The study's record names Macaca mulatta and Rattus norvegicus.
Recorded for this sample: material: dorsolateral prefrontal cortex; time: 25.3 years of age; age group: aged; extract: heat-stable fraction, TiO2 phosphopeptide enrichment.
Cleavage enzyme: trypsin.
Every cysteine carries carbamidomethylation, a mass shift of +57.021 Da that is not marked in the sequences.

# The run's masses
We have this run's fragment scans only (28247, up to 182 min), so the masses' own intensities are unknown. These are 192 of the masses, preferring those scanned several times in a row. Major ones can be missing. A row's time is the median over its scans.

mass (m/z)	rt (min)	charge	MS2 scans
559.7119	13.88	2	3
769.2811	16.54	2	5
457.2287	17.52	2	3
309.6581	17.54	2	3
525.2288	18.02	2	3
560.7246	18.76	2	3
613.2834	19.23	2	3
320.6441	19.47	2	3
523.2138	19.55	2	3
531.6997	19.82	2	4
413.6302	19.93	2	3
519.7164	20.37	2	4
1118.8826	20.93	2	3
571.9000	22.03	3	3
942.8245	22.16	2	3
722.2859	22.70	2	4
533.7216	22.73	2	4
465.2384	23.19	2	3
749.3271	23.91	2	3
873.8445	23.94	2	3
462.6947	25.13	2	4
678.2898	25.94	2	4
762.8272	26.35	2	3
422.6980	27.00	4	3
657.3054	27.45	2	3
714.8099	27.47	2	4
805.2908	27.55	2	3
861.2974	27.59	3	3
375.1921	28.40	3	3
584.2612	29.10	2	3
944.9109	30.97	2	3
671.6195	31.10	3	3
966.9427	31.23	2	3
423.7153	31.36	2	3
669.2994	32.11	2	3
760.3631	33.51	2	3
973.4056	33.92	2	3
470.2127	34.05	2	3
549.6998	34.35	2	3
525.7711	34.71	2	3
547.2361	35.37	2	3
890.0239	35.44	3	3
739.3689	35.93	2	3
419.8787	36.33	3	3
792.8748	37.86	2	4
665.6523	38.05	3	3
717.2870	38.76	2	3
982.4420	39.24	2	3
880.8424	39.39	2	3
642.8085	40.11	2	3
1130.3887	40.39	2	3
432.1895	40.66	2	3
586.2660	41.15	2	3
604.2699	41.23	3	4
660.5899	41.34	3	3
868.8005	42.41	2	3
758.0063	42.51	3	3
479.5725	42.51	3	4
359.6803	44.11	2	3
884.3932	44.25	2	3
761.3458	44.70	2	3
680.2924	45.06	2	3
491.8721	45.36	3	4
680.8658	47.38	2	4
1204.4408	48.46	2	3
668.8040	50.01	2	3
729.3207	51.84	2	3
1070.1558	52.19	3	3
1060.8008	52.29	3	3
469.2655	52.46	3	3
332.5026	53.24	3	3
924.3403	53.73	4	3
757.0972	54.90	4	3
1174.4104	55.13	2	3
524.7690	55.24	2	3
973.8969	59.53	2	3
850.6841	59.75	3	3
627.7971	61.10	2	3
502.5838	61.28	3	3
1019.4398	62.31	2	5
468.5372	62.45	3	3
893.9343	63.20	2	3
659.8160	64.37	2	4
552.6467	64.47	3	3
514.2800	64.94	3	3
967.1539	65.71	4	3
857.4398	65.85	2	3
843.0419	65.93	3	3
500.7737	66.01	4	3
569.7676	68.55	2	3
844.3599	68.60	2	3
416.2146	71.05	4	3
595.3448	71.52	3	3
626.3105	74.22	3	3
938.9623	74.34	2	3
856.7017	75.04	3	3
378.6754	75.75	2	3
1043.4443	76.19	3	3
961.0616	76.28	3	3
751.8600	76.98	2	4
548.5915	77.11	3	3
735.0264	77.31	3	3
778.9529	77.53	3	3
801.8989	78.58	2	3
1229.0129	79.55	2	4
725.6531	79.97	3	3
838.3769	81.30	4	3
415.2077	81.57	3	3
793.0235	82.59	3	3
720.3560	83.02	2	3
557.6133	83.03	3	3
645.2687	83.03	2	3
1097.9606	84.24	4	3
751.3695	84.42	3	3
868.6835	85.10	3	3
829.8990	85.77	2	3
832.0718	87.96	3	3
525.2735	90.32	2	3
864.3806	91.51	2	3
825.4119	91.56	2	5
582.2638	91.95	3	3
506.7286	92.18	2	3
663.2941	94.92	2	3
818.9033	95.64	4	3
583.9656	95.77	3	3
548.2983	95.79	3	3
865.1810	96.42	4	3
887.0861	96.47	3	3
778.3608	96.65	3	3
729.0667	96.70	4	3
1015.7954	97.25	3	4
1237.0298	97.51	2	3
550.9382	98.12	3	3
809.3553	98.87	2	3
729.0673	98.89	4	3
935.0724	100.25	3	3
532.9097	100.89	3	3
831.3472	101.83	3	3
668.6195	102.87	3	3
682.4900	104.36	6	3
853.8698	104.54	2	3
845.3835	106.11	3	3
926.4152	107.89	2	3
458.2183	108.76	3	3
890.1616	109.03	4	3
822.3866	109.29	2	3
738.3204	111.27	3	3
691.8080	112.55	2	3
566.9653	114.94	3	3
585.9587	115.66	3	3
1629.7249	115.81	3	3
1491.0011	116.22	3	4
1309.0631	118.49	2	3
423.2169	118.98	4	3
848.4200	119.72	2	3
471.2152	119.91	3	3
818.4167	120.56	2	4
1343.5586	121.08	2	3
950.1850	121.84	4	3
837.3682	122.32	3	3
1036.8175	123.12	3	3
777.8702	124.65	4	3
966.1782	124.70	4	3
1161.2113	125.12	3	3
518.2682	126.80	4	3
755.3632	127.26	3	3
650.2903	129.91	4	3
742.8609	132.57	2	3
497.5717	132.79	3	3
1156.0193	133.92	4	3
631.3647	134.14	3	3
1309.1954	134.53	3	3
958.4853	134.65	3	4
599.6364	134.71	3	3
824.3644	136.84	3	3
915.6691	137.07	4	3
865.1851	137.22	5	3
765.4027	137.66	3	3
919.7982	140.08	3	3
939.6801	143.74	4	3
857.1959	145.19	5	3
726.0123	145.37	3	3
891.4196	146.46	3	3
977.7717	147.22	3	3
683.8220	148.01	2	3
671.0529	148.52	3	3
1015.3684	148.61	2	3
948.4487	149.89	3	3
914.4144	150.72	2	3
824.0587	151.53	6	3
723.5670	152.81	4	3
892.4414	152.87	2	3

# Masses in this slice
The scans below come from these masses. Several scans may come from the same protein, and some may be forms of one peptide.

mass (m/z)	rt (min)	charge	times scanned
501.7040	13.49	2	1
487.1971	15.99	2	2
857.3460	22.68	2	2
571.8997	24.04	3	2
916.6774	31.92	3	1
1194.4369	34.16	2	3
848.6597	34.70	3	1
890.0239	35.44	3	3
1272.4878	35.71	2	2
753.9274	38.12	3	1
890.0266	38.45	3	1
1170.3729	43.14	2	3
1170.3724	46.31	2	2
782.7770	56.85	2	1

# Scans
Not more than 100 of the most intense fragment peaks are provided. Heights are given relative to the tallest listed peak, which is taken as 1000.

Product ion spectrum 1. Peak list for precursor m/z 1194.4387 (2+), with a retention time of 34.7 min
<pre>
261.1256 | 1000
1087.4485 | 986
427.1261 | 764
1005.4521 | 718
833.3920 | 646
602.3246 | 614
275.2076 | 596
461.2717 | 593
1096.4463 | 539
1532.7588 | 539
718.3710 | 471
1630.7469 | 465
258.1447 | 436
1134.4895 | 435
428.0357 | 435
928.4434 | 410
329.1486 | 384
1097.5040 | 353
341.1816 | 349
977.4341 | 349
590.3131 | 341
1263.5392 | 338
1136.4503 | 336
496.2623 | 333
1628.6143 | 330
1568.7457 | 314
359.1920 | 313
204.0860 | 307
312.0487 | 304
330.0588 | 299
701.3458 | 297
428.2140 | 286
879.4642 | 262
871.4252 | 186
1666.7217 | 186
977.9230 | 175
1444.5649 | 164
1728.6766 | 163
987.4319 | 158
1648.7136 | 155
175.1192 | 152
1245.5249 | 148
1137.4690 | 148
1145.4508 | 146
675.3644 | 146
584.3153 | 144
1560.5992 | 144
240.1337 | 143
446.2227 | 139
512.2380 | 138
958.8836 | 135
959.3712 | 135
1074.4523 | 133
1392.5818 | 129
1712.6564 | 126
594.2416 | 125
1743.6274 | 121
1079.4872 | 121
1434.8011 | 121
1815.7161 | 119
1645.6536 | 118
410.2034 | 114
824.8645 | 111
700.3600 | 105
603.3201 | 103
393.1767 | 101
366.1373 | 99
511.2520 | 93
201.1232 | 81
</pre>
Putative IDs: {"TGVTSTS(+79.97)DS(+79.97)EEEGDDQEGEKK": 0.65, "TGVTST(+79.97)SDS(+79.97)EEEGDDQEGEKK": 0.10, "TGVTST(+79.97)S(+79.97)DSEEEGDDQEGEKK": 0.10, "TGVTS(+79.97)TSDS(+79.97)EEEGDDQEGEKK": 0.05}
Same sequence; the site is what is uncertain.
Protein: PC4 and SFRS1-interacting protein (PSIP1, F6W6Z6)
Fragment assignments (best match): 275.2076 -> y2, 461.2717 -> y4, 590.3131 -> y5, 718.3710 -> y6, 833.3920 -> y7, 1005.4521 -> y9, 1134.4895 -> y10, 1263.5392 -> y11, 1392.5818 -> y12, 258.1447 -> b3, 359.1920 -> b4, 446.2227 -> b5, 700.3600 -> y6-H2O, 701.3458 -> y6-NH3, 987.4319 -> y9-H2O, 1245.5249 -> y11-H2O, 1743.6274 -> y15-H3PO4, 240.1337 -> b3-H2O, 341.1816 -> b4-H2O, 428.2140 -> b5-H2O, 1145.4508 -> p-H3PO4^2+

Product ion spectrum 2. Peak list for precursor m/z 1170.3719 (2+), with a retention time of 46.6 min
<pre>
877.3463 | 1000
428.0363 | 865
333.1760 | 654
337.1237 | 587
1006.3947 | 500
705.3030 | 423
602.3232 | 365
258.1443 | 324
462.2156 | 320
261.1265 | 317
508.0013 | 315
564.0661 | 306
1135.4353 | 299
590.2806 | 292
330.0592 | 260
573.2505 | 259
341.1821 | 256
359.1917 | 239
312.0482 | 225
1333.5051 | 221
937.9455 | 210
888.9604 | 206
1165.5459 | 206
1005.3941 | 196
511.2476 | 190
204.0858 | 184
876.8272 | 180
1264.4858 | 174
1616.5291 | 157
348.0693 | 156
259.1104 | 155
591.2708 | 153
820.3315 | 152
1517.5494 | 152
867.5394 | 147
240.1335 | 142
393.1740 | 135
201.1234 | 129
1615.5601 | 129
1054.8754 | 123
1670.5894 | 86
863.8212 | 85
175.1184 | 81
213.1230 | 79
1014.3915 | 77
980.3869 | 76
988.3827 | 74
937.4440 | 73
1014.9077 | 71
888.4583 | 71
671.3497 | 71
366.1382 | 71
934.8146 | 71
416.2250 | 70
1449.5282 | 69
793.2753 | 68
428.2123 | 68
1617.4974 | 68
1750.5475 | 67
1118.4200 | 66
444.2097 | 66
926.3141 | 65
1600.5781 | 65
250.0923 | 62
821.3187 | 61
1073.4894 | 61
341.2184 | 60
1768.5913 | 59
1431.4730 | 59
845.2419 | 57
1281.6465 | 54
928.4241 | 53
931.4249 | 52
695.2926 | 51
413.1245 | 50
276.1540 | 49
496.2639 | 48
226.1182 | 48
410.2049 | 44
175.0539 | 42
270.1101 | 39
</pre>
Putative IDs: {"TGVTS(+79.97)TS(+79.97)DS(+79.97)EEEGDDQEGEK": 0.35, "TGVTST(+79.97)S(+79.97)DS(+79.97)EEEGDDQEGEK": 0.30, "TGVTS(+79.97)T(+79.97)SDS(+79.97)EEEGDDQEGEK": 0.20}
Same sequence; the site is what is uncertain.
Protein: PC4 and SFRS1-interacting protein (PSIP1, F6W6Z6)
Fragment assignments (best match): 276.1540 -> y2, 333.1760 -> y3, 462.2156 -> y4, 590.2806 -> y5, 705.3030 -> y6, 820.3315 -> y7, 877.3463 -> y8, 1006.3947 -> y9, 1135.4353 -> y10, 1264.4858 -> y11, 1431.4730 -> y12, 258.1443 -> b3, 359.1917 -> b4, 444.2097 -> y4-H2O, 573.2505 -> y5-NH3, 988.3827 -> y9-H2O, 1118.4200 -> y10-NH3, 1333.5051 -> y12-H3PO4, 240.1335 -> b3-H2O, 341.1821 -> b4-H2O, 428.2123 -> b5-H3PO4, 201.1234 -> int. VT

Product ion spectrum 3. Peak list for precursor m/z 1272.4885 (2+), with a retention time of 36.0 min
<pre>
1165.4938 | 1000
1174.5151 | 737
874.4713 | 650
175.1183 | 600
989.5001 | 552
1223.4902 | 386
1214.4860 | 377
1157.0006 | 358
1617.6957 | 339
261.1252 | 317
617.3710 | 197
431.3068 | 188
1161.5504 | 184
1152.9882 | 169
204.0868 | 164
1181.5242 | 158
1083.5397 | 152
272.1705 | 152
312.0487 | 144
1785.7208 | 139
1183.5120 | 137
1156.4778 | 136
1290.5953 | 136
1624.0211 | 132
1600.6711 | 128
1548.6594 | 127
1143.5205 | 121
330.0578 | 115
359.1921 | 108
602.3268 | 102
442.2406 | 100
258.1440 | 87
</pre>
Putative IDs: {"TGVTS(+79.97)TSDS(+79.97)EEEGDDQEGEKKR": 0.40, "TGVTSTS(+79.97)DS(+79.97)EEEGDDQEGEKKR": 0.25, "TGVTST(+79.97)SDS(+79.97)EEEGDDQEGEKKR": 0.20, "none of these": 0.15}
Same sequence; the site is what is uncertain.
Protein: PC4 and SFRS1-interacting protein (PSIP1, F6W6Z6)
Fragment assignments (best match): 175.1183 -> y1, 431.3068 -> y3, 617.3710 -> y5, 874.4713 -> y7, 989.5001 -> y8, 1161.5504 -> y10, 1290.5953 -> y11, 1548.6594 -> y13, 258.1440 -> b3, 359.1921 -> b4, 1617.6957 -> y14-H3PO4, 1223.4902 -> p-H3PO4^2+

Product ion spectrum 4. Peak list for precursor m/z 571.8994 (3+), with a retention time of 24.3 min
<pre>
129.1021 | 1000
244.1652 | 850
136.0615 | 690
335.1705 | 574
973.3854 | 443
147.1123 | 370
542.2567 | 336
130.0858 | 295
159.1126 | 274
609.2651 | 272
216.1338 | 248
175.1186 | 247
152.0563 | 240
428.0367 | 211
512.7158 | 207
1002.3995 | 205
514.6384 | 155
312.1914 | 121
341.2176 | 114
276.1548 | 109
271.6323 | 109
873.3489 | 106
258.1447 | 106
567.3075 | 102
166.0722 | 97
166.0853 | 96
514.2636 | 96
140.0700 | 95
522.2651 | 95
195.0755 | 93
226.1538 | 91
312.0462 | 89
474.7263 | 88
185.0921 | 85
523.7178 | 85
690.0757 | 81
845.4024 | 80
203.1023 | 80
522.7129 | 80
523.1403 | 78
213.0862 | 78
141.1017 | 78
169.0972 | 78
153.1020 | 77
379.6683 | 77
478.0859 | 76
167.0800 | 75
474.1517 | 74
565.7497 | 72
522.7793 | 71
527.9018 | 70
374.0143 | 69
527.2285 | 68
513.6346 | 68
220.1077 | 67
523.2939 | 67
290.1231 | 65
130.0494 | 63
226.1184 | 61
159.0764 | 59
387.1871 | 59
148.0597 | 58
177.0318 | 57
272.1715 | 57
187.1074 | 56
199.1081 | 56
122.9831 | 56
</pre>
Putative IDs: {"ETS(+79.97)VSKEDTDHEEK": 0.60, "ET(+79.97)SVSKEDTDHEEK": 0.40}
Same sequence; the site is what is uncertain.
Protein: PC4 and SFRS1-interacting protein (PSIP1, F6W6Z6)
Fragment assignments (best match): 147.1123 -> y1, 276.1548 -> y2, 203.1023 -> y3^2+, 542.2567 -> y4, 271.6323 -> y4^2+, 379.6683 -> y6^2+, 873.3489 -> y7, 1002.3995 -> y8, 565.7497 -> y9^2+, 609.2651 -> y10^2+, 129.1021 -> y1-H2O, 130.0858 -> y1-NH3, 258.1447 -> y2-H2O, 387.1871 -> y3-H2O, 213.0862 -> b2-H2O

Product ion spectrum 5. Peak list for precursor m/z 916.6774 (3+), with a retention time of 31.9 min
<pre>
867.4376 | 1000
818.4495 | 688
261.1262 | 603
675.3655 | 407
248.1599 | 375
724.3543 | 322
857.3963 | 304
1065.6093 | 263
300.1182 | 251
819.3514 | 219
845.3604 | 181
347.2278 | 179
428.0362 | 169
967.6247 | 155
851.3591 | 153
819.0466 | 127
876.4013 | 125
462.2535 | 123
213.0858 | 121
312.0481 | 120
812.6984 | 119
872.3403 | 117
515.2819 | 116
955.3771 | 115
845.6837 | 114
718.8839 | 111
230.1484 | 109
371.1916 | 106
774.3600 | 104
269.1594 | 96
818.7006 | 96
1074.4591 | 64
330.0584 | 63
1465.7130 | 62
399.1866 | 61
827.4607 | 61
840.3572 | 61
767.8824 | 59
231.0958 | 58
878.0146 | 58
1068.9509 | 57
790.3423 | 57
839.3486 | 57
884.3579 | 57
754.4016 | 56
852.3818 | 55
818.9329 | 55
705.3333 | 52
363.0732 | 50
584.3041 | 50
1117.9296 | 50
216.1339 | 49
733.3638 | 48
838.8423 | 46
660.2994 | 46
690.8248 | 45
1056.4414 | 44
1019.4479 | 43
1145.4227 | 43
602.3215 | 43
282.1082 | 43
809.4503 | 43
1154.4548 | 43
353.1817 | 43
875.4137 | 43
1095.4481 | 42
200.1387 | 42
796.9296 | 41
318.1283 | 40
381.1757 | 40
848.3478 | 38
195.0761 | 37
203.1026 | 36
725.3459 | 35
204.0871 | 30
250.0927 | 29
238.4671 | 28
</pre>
Putative IDs: {"ETSVSKEDT(+79.97)DHEEKT(+79.97)S(+79.97)NEDVTK": 0.55, "ETSVS(+79.97)KEDTDHEEKT(+79.97)S(+79.97)NEDVTK": 0.20, "ETSVS(+79.97)KEDT(+79.97)DHEEKTS(+79.97)NEDVTK": 0.05, "none of these": 0.20}
Same sequence; the site is what is uncertain.
Protein: PC4 and SFRS1-interacting protein (PSIP1, F6W6Z6), if the peptide is right
Fragment assignments (best match): 248.1599 -> y2, 347.2278 -> y3, 462.2535 -> y4, 705.3333 -> y6, 872.3403 -> y7, 231.0958 -> b2, 318.1283 -> b3, 876.4013 -> b8, 848.3478 -> b14^2+, 230.1484 -> y2-H2O, 774.3600 -> y7-H3PO4, 955.3771 -> y8-H3PO4, 213.0858 -> b2-H2O, 300.1182 -> b3-H2O, 399.1866 -> b4-H2O, 1074.4591 -> b10-H3PO4, 839.3486 -> b14-H2O^2+, 203.1026 -> a2

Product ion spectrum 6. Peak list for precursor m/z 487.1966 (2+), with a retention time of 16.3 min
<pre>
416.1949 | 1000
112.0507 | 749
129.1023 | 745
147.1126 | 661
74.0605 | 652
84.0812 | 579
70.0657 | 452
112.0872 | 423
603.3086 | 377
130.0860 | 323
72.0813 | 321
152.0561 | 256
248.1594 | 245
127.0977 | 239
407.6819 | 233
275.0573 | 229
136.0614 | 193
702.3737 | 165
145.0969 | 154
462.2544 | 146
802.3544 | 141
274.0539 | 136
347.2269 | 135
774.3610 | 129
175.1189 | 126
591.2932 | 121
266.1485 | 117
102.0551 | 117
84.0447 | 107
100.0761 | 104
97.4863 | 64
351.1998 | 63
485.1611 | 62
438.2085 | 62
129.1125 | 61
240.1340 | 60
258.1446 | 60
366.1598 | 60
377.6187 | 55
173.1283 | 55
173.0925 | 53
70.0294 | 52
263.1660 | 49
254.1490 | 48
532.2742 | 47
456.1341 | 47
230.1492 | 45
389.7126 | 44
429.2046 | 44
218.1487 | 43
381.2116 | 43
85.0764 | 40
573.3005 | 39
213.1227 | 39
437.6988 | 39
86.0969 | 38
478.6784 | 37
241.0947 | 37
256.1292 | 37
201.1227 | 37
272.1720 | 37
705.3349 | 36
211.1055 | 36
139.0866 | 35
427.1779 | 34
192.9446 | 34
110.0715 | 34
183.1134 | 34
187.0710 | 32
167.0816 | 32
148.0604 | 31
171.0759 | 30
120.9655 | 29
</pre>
Putative IDs: {"TS(+79.97)NEDVTK": 0.95}
Protein: PC4 and SFRS1-interacting protein (PSIP1, F6W6Z6)
Fragment assignments: 147.1126 -> y1, 248.1594 -> y2, 347.2269 -> y3, 462.2544 -> y4, 591.2932 -> y5, 705.3349 -> y6, 129.1023 -> y1-H2O, 130.0860 -> y1-NH3, 230.1492 -> y2-H2O, 774.3610 -> y7-H3PO4, 171.0759 -> b2-H3PO4, 74.0605 -> a1, 438.2085 -> p-H3PO4^2+, 478.6784 -> p-NH3^2+, 72.0813 -> imm V, 84.0447 -> imm E-H2O, 84.0812 -> imm K-NH3, 102.0551 -> imm E

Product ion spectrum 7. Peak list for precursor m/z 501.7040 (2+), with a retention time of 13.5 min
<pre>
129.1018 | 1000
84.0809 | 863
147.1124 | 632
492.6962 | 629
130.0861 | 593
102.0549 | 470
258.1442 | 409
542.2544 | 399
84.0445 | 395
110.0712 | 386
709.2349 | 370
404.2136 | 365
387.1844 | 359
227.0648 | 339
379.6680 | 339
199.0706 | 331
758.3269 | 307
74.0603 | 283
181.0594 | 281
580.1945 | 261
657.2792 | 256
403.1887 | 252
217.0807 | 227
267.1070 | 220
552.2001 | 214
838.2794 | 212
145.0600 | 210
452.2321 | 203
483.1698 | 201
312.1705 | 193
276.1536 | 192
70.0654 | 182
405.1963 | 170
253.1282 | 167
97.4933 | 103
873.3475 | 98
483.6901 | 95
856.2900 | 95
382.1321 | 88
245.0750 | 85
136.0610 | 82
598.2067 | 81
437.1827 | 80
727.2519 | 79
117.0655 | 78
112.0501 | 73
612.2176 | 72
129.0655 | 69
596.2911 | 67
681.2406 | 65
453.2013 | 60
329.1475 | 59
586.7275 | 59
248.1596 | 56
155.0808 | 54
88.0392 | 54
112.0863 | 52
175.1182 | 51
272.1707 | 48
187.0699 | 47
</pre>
Putative IDs: {"EDTDHEEK": 0.99}
Protein: PC4 and SFRS1-interacting protein (PSIP1, F6W6Z6)
Fragment assignments: 147.1124 -> y1, 276.1536 -> y2, 405.1963 -> y3, 542.2544 -> y4, 657.2792 -> y5, 329.1475 -> y5^2+, 758.3269 -> y6, 379.6680 -> y6^2+, 873.3475 -> y7, 437.1827 -> y7^2+, 245.0750 -> b2, 598.2067 -> b5, 727.2519 -> b6, 856.2900 -> b7, 129.1018 -> y1-H2O, 130.0861 -> y1-NH3, 258.1442 -> y2-H2O, 387.1844 -> y3-H2O, 227.0648 -> b2-H2O, 580.1945 -> b5-H2O, 709.2349 -> b6-H2O, 838.2794 -> b7-H2O, 102.0549 -> a1, 217.0807 -> a2, 492.6962 -> p-H2O^2+, 267.1070 -> int. HE, 382.1321 -> int. DHE, 74.0603 -> imm T, 84.0445 -> imm E-H2O, 84.0809 -> imm K-NH3, 88.0392 -> imm D, 110.0712 -> imm H

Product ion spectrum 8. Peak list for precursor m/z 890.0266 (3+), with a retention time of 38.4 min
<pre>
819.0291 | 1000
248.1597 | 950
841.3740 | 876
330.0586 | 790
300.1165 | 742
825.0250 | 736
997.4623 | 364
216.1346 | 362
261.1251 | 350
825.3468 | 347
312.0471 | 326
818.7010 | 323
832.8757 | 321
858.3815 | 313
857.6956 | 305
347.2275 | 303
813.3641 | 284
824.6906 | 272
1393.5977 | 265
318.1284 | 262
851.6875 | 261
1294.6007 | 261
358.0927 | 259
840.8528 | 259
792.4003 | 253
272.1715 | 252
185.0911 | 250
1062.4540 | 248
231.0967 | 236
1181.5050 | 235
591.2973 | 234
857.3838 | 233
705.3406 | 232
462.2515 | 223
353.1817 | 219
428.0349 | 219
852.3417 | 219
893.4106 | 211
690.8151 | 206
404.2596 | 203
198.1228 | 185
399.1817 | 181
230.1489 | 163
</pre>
Putative IDs: {"ETSVS(+79.97)KEDT(+79.97)DHEEKTSNEDVTK": 0.35, "ETSVS(+79.97)KEDTDHEEKT(+79.97)SNEDVTK": 0.10, "ETSVS(+79.97)KEDTDHEEKTS(+79.97)NEDVTK": 0.10, "ETSVSKEDTDHEEKT(+79.97)S(+79.97)NEDVTK": 0.10, "none of these": 0.35}
Same sequence; the site is what is uncertain.
Protein: PC4 and SFRS1-interacting protein (PSIP1, F6W6Z6), if the peptide is right
Fragment assignments (best match): 248.1597 -> y2, 347.2275 -> y3, 462.2515 -> y4, 591.2973 -> y5, 705.3406 -> y6, 893.4106 -> y8, 231.0967 -> b2, 318.1284 -> b3, 230.1489 -> y2-H2O, 300.1165 -> b3-H2O, 399.1817 -> b4-H2O, 858.3815 -> b8-H3PO4

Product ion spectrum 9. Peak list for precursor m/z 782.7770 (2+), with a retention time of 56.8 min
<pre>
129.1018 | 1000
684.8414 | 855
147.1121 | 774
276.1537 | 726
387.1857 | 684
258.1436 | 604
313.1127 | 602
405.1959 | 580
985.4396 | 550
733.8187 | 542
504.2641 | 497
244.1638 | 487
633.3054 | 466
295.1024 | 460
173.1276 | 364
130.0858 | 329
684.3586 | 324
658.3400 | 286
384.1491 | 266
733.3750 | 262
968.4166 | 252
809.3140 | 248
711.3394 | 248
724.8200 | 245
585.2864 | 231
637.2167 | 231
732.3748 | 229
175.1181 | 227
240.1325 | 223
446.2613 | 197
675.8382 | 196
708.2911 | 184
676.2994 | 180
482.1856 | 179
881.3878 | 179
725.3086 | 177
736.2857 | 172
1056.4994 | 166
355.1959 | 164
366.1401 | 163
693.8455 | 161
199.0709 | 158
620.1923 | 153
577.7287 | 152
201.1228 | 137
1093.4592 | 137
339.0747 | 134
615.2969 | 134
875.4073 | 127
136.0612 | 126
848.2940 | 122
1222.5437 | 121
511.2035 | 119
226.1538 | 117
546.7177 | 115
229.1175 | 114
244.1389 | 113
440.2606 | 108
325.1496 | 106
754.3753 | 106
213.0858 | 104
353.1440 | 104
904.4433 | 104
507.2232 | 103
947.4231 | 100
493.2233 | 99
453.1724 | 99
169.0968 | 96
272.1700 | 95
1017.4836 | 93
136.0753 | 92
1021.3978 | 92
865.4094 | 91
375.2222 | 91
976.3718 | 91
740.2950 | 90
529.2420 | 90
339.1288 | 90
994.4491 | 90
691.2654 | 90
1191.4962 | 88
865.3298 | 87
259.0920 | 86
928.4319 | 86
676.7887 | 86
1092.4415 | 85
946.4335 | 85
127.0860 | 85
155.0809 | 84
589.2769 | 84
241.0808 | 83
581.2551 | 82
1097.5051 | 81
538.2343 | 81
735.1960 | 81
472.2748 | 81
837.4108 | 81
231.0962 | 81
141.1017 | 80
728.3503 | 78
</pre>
Putative IDs: {"(-17.03)-QSNAS(+79.97)S(+79.97)DVEVEEK": 0.99}
Protein: PC4 and SFRS1-interacting protein (PSIP1, F6W6Z6)
Fragment assignments: 147.1121 -> y1, 276.1537 -> y2, 405.1959 -> y3, 504.2641 -> y4, 633.3054 -> y5, 732.3748 -> y6, 199.0709 -> b2, 313.1127 -> b3, 384.1491 -> b4, 129.1018 -> y1-H2O, 130.0858 -> y1-NH3, 258.1436 -> y2-H2O, 387.1857 -> y3-H2O, 615.2969 -> y5-H2O, 577.7287 -> y10-H3PO4^2+, 295.1024 -> b3-H2O, 366.1401 -> b4-H2O, 453.1724 -> b5-H3PO4, 735.1960 -> b7-H3PO4
Likely interfering peptide: KGEGTTATEAAPATGSKPDEPGKAGETPSEEK (4+, m/z 782.88): 589.2769 -> y5, 875.4073 -> b9, 947.4231 -> y9, 1017.4836 -> b11

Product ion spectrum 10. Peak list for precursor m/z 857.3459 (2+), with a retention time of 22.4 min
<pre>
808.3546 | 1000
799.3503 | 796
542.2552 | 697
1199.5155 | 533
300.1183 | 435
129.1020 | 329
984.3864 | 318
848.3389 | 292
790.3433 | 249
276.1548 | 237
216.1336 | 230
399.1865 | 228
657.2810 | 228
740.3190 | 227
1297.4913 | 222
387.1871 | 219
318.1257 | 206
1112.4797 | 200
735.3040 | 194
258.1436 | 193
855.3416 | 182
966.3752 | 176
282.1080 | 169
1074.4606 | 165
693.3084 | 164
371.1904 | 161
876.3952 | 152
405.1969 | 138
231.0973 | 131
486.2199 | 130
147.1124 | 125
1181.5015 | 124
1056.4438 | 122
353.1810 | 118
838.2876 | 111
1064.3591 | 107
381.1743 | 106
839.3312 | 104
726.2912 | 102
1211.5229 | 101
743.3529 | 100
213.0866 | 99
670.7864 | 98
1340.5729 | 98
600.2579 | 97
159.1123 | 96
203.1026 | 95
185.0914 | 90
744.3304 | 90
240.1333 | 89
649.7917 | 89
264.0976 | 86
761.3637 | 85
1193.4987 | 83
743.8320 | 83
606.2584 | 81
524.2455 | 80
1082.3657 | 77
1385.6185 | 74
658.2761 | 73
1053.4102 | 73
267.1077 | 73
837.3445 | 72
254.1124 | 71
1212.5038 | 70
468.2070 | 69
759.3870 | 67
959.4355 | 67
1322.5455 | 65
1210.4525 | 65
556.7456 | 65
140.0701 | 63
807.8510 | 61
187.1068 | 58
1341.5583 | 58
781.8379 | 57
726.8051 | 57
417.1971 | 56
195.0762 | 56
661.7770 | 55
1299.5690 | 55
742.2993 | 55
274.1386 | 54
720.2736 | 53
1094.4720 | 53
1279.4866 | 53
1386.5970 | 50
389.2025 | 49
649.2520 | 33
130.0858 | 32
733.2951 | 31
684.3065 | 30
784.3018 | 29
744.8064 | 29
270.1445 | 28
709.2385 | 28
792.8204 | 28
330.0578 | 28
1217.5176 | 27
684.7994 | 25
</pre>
Relative to scan 7, this peptide measures about 711.28 Da heavier. The peaks in common include scan 7's y1, y2, y3, y4 and y5. Shifted by that mass, divided by the ion's charge: that scan's y7^2+ to 792.8204 (y13^2+ here).
Putative IDs: {"ETSVSKEDT(+79.97)DHEEK": 0.99}
Protein: PC4 and SFRS1-interacting protein (PSIP1, F6W6Z6)
Fragment assignments: 147.1124 -> y1, 276.1548 -> y2, 405.1969 -> y3, 542.2552 -> y4, 657.2810 -> y5, 838.2876 -> y6, 1082.3657 -> y8, 1210.4525 -> y9, 1297.4913 -> y10, 649.2520 -> y10^2+, 742.2993 -> y12^2+, 792.8204 -> y13^2+, 231.0973 -> b2, 318.1257 -> b3, 417.1971 -> b4, 761.3637 -> b7, 876.3952 -> b8, 129.1020 -> y1-H2O, 130.0858 -> y1-NH3, 258.1436 -> y2-H2O, 387.1871 -> y3-H2O, 524.2455 -> y4-H2O, 740.3190 -> y6-H3PO4, 855.3416 -> y7-H3PO4, 984.3864 -> y8-H3PO4, 1064.3591 -> y8-H2O, 1112.4797 -> y9-H3PO4, 556.7456 -> y9-H3PO4^2+, 1199.5155 -> y10-H3PO4, 1279.4866 -> y10-H2O, 600.2579 -> y10-H3PO4^2+, 649.7917 -> y11-H3PO4^2+, 1385.6185 -> y12-H3PO4, 693.3084 -> y12-H3PO4^2+, 733.2951 -> y12-H2O^2+, 743.8320 -> y13-H3PO4^2+, 213.0866 -> b2-H2O, 300.1183 -> b3-H2O, 399.1865 -> b4-H2O, 486.2199 -> b5-H2O, 743.3529 -> b7-H2O, 959.4355 -> b9-H3PO4, 1074.4606 -> b10-H3PO4, 1211.5229 -> b11-H3PO4, 606.2584 -> b11-H3PO4^2+, 670.7864 -> b12-H3PO4^2+, 735.3040 -> b13-H3PO4^2+, 203.1026 -> a2, 389.2025 -> a4, 808.3546 -> p-H3PO4^2+, 848.3389 -> p-H2O^2+, 159.1123 -> int. SV-CO, 187.1068 -> int. SV, 216.1336 -> int. SK, 267.1077 -> int. HE, 274.1386 -> int. SVS, 744.3304 -> y13-H3PO4^2+ isotope

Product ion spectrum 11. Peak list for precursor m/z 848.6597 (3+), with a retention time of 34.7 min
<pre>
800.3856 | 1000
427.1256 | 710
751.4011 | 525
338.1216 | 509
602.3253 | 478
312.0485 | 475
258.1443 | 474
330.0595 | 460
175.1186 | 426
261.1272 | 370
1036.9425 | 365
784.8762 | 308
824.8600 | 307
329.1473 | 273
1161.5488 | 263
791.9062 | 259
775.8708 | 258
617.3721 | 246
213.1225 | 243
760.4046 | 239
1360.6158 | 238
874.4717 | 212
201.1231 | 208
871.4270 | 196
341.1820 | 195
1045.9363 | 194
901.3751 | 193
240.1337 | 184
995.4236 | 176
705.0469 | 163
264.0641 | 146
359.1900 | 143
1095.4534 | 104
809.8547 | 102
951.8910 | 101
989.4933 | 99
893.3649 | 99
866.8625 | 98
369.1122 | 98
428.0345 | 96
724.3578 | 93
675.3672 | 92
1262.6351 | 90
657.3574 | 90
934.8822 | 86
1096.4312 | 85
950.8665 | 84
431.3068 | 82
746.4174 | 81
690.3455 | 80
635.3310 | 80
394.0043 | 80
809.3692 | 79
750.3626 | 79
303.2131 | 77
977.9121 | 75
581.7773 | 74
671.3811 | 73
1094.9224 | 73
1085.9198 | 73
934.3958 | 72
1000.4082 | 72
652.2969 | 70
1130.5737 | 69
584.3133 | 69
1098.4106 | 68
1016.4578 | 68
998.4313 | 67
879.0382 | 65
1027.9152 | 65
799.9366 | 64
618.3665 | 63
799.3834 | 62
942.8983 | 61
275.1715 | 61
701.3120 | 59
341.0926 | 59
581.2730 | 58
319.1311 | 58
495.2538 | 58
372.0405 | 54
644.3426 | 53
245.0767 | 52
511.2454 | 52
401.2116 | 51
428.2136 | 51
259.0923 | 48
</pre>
Putative IDs: {"TGVTSTS(+79.97)DS(+79.97)EEEGDDQEGEKKR": 0.65, "TGVTST(+79.97)SDS(+79.97)EEEGDDQEGEKKR": 0.15, "TGVTS(+79.97)TSDS(+79.97)EEEGDDQEGEKKR": 0.10}
Same sequence; the site is what is uncertain.
Protein: PC4 and SFRS1-interacting protein (PSIP1, F6W6Z6)
Fragment assignments (best match): 175.1186 -> y1, 303.2131 -> y2, 431.3068 -> y3, 617.3721 -> y5, 746.4174 -> y6, 874.4717 -> y7, 989.4933 -> y8, 495.2538 -> y8^2+, 1161.5488 -> y10, 581.2730 -> y10^2+, 258.1443 -> b3, 359.1900 -> b4, 701.3120 -> y12-H2O^2+, 866.8625 -> y15-H3PO4^2+, 1094.9224 -> y19-H3PO4^2+, 240.1337 -> b3-H2O, 341.1820 -> b4-H2O, 428.2136 -> b5-H2O, 581.7773 -> y10^2+ isotope

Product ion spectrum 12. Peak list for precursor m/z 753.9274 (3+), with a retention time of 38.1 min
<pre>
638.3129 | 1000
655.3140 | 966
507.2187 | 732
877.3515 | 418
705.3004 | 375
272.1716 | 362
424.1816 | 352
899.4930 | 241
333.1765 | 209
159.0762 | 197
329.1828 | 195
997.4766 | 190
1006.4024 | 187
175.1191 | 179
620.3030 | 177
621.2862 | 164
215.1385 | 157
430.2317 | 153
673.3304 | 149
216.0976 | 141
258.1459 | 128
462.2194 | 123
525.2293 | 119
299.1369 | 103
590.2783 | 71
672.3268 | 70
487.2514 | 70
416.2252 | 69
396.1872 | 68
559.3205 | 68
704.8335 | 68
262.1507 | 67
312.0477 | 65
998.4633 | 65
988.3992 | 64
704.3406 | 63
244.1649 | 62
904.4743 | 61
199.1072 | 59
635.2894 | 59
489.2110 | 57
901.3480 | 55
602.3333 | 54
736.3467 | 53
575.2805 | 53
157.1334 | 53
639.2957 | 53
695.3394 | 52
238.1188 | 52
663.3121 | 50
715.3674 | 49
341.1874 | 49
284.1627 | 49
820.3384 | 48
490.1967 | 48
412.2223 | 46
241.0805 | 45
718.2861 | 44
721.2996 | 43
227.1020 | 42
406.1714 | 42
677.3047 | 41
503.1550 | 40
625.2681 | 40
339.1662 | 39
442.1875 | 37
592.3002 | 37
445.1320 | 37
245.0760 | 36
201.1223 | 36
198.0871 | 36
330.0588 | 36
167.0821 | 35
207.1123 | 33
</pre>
Putative IDs: {"TGVTSTS(+79.97)DS(+79.97)EEEGDDQEGEK": 0.20, "TGVTS(+79.97)TSDS(+79.97)EEEGDDQEGEK": 0.15, "TGVTST(+79.97)SDS(+79.97)EEEGDDQEGEK": 0.10, "TGVTS(+79.97)TS(+79.97)DSEEEGDDQEGEK": 0.10, "none of these": 0.45}
Same sequence; the site is what is uncertain.
Protein: PC4 and SFRS1-interacting protein (PSIP1, F6W6Z6), if the peptide is right
Fragment assignments (best match): 333.1765 -> y3, 462.2194 -> y4, 590.2783 -> y5, 705.3004 -> y6, 820.3384 -> y7, 877.3515 -> y8, 1006.4024 -> y9, 159.0762 -> b2, 258.1459 -> b3

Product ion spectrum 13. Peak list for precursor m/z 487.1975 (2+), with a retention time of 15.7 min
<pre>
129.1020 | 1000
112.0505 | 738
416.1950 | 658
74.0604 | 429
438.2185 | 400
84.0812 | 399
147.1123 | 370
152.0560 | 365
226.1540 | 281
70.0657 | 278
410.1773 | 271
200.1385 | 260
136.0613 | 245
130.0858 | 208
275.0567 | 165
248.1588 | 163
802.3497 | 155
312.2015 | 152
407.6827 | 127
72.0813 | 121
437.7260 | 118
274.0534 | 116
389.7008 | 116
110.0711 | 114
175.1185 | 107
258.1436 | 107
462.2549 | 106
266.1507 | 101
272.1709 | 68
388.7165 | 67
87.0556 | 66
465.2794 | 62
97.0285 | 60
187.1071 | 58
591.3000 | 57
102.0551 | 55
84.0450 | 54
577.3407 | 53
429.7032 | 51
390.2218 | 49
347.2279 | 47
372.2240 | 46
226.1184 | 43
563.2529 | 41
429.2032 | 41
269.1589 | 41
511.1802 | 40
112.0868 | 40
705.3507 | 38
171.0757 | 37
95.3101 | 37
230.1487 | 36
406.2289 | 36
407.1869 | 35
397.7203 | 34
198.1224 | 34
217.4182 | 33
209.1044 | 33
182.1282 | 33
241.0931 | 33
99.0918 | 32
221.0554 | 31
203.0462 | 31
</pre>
Same precursor as scan 6. Shared peaks include that scan's y1, y2, y3, y4, y5 and y6.
Putative IDs: {"TS(+79.97)NEDVTK": 0.80, "T(+79.97)SNEDVTK": 0.15}
Same sequence; the site is what is uncertain.
Protein: PC4 and SFRS1-interacting protein (PSIP1, F6W6Z6)
Fragment assignments (best match): 147.1123 -> y1, 248.1588 -> y2, 347.2279 -> y3, 462.2549 -> y4, 591.3000 -> y5, 705.3507 -> y6, 129.1020 -> y1-H2O, 130.0858 -> y1-NH3, 230.1487 -> y2-H2O, 171.0757 -> b2-H3PO4, 74.0604 -> a1, 72.0813 -> imm V, 84.0450 -> imm E-H2O, 84.0812 -> imm K-NH3, 87.0556 -> imm N, 102.0551 -> imm E

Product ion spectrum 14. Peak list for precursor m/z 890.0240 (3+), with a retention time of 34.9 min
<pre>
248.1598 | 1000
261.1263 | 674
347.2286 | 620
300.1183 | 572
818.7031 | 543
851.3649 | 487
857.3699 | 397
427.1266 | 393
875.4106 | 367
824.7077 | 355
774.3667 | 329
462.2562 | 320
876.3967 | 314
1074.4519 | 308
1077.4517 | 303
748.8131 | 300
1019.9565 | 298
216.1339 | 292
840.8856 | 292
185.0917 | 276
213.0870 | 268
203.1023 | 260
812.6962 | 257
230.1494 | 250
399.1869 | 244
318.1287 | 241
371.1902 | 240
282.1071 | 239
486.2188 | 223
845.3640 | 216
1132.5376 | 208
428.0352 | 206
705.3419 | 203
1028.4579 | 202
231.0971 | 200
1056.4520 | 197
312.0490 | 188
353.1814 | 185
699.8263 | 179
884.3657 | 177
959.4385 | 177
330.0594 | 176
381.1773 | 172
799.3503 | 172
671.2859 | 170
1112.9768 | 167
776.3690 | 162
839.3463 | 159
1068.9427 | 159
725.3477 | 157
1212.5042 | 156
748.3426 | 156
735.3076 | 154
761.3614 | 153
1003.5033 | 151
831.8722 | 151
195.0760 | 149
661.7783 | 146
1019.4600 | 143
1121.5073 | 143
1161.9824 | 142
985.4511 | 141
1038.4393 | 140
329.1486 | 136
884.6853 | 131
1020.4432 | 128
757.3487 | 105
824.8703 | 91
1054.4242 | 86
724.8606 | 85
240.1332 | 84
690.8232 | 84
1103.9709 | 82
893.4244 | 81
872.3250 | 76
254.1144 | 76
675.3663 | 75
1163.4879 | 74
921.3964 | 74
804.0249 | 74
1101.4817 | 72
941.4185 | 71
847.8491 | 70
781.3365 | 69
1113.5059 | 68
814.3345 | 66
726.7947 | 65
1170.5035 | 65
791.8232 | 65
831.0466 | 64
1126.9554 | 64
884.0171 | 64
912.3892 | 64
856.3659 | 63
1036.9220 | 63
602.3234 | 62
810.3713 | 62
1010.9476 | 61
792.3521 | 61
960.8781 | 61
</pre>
Against scan 10, this peptide measures about 954.37 Da heavier. Recurring here: scan 10's b2, b3, b7 and b8. Moved by the same mass: scan 10's y1 to 1101.4817 (y9 here).
Putative IDs: {"ETSVSKEDT(+79.97)DHEEKTS(+79.97)NEDVTK": 0.95}
Protein: PC4 and SFRS1-interacting protein (PSIP1, F6W6Z6)
Fragment assignments: 248.1598 -> y2, 347.2286 -> y3, 462.2562 -> y4, 705.3419 -> y6, 872.3250 -> y7, 1101.4817 -> y9, 748.8131 -> y12^2+, 231.0971 -> b2, 318.1287 -> b3, 761.3614 -> b7, 876.3967 -> b8, 230.1494 -> y2-H2O, 774.3667 -> y7-H3PO4, 875.4106 -> y8-H3PO4, 1003.5033 -> y9-H3PO4, 1132.5376 -> y10-H3PO4, 1212.5042 -> y10-H2O, 671.2859 -> y11-H2O^2+, 699.8263 -> y12-H3PO4^2+, 757.3487 -> y13-H3PO4^2+, 847.8491 -> y14-H3PO4^2+, 1077.4517 -> y18-H3PO4^2+, 1170.5035 -> y20-H3PO4^2+, 213.0870 -> b2-H2O, 300.1183 -> b3-H2O, 399.1869 -> b4-H2O, 486.2188 -> b5-H2O, 959.4385 -> b9-H3PO4, 1074.4519 -> b10-H3PO4, 735.3076 -> b13-H3PO4^2+, 799.3503 -> b14-H3PO4^2+, 839.3463 -> b14-H2O^2+, 1161.9824 -> b20-H3PO4^2+, 203.1023 -> a2, 857.3699 -> p-H3PO4^3+, 884.0171 -> p-H2O^3+, 216.1339 -> int. SK

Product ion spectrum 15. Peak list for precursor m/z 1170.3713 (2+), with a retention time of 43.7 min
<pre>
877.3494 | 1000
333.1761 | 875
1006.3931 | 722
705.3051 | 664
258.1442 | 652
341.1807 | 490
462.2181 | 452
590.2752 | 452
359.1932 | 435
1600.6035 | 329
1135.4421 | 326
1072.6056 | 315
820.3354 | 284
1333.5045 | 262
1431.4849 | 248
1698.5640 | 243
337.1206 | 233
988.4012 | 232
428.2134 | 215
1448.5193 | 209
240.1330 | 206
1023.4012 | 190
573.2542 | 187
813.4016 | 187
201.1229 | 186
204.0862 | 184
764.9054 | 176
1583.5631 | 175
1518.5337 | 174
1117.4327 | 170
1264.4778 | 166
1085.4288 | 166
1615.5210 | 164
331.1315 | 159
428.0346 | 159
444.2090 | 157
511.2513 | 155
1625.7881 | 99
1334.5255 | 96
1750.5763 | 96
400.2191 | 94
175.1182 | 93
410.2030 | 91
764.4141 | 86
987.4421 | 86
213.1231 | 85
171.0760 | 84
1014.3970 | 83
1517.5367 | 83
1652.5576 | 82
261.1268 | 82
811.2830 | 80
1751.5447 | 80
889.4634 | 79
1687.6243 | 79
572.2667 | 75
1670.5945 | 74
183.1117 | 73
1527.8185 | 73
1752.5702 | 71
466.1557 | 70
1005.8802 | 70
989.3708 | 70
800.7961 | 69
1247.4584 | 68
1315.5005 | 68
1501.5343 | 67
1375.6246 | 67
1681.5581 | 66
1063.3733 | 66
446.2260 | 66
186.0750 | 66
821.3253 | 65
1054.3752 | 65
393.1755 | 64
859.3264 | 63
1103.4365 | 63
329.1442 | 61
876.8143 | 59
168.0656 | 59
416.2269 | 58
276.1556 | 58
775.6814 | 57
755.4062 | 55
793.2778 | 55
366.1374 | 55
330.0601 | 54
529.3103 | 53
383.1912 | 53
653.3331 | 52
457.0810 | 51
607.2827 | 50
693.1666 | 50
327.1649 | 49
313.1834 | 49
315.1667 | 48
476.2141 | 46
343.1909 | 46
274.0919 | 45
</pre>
Putative IDs: {"TGVTST(+79.97)S(+79.97)DS(+79.97)EEEGDDQEGEK": 0.70, "TGVTS(+79.97)TS(+79.97)DS(+79.97)EEEGDDQEGEK": 0.20}
Same sequence; the site is what is uncertain.
Protein: PC4 and SFRS1-interacting protein (PSIP1, F6W6Z6)
Fragment assignments (best match): 276.1556 -> y2, 333.1761 -> y3, 462.2181 -> y4, 590.2752 -> y5, 705.3051 -> y6, 820.3354 -> y7, 877.3494 -> y8, 1006.3931 -> y9, 1135.4421 -> y10, 1264.4778 -> y11, 1431.4849 -> y12, 258.1442 -> b3, 359.1932 -> b4, 446.2260 -> b5, 315.1667 -> y3-H2O, 444.2090 -> y4-H2O, 572.2667 -> y5-H2O, 573.2542 -> y5-NH3, 989.3708 -> y9-NH3, 1117.4327 -> y10-H2O, 1247.4584 -> y11-NH3, 1333.5045 -> y12-H3PO4, 1448.5193 -> y13-H3PO4, 1615.5210 -> y14-H3PO4, 240.1330 -> b3-H2O, 341.1807 -> b4-H2O, 428.2134 -> b5-H2O, 811.2830 -> b8-H3PO4, 183.1117 -> int. VT-H2O, 201.1229 -> int. VT

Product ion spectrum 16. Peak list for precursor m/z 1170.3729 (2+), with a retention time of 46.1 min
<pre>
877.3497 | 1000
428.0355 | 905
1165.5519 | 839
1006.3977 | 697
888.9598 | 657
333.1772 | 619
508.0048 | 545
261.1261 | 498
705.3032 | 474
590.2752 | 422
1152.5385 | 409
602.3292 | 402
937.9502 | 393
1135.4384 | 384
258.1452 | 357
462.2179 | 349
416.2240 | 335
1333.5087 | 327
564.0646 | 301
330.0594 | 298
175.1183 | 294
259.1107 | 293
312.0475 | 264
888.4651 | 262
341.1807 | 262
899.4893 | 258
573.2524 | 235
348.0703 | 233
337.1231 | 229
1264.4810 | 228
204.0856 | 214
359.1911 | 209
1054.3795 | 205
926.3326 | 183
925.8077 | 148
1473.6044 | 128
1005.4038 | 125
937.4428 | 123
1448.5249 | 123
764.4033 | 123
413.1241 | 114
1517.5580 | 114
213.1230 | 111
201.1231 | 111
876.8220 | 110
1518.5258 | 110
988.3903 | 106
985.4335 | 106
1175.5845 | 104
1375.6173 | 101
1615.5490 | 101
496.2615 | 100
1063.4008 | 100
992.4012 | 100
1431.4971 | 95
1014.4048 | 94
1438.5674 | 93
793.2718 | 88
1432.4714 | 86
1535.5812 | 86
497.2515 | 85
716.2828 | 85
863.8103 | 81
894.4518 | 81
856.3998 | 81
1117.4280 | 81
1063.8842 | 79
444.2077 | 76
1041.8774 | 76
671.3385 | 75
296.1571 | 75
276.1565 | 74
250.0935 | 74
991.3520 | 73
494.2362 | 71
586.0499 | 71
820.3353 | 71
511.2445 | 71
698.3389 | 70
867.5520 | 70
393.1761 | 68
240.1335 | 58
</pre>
Putative IDs: {"TGVTS(+79.97)TS(+79.97)DS(+79.97)EEEGDDQEGEK": 0.45, "TGVTST(+79.97)S(+79.97)DS(+79.97)EEEGDDQEGEK": 0.25, "TGVTS(+79.97)T(+79.97)SDS(+79.97)EEEGDDQEGEK": 0.20}
Same sequence; the site is what is uncertain.
Protein: PC4 and SFRS1-interacting protein (PSIP1, F6W6Z6)
Fragment assignments (best match): 276.1565 -> y2, 333.1772 -> y3, 462.2179 -> y4, 590.2752 -> y5, 705.3032 -> y6, 820.3353 -> y7, 877.3497 -> y8, 1006.3977 -> y9, 1135.4384 -> y10, 1264.4810 -> y11, 1431.4971 -> y12, 258.1452 -> b3, 359.1911 -> b4, 444.2077 -> y4-H2O, 573.2524 -> y5-NH3, 988.3903 -> y9-H2O, 1117.4280 -> y10-H2O, 1333.5087 -> y12-H3PO4, 1448.5249 -> y13-H3PO4, 1615.5490 -> y14-H3PO4, 240.1335 -> b3-H2O, 341.1807 -> b4-H2O

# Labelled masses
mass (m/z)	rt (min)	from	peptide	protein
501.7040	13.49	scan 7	EDTDHEEK	PSIP1
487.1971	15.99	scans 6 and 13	TS(+79.97)NEDVTK	PSIP1
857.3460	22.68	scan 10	ETSVSKEDT(+79.97)DHEEK	PSIP1
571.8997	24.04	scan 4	ETS(+79.97)VSKEDTDHEEK (site uncertain)	PSIP1
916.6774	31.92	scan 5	ETSVSKEDT(+79.97)DHEEKT(+79.97)S(+79.97)NEDVTK (uncertain)	PSIP1, if the peptide is right
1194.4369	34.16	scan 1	TGVTSTS(+79.97)DS(+79.97)EEEGDDQEGEKK (site uncertain)	PSIP1
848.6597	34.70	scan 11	TGVTSTS(+79.97)DS(+79.97)EEEGDDQEGEKKR (site uncertain)	PSIP1
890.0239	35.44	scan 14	ETSVSKEDT(+79.97)DHEEKTS(+79.97)NEDVTK	PSIP1
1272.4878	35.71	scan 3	TGVTS(+79.97)TSDS(+79.97)EEEGDDQEGEKKR (site uncertain)	PSIP1
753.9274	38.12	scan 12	TGVTSTS(+79.97)DS(+79.97)EEEGDDQEGEK (only a guess)	PSIP1, if the peptide is right
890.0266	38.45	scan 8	ETSVS(+79.97)KEDT(+79.97)DHEEKTSNEDVTK (only a guess)	PSIP1, if the peptide is right
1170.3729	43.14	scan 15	TGVTST(+79.97)S(+79.97)DS(+79.97)EEEGDDQEGEK (site uncertain)	PSIP1
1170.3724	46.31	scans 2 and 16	TGVTS(+79.97)TS(+79.97)DS(+79.97)EEEGDDQEGEK (site uncertain)	PSIP1
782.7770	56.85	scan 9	(-17.03)-QSNAS(+79.97)S(+79.97)DVEVEEK	PSIP1

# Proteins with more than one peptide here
- Scans 1, 2, 3, 4, 6, 7, 9, 10, 11, 13, 14, 15 and 16: 8 peptides of PC4 and SFRS1-interacting protein (PSIP1, F6W6Z6). These scans cover residues 101-135 and 267-288 of its 533 residues. Scans 5, 8 and 12 may belong here too.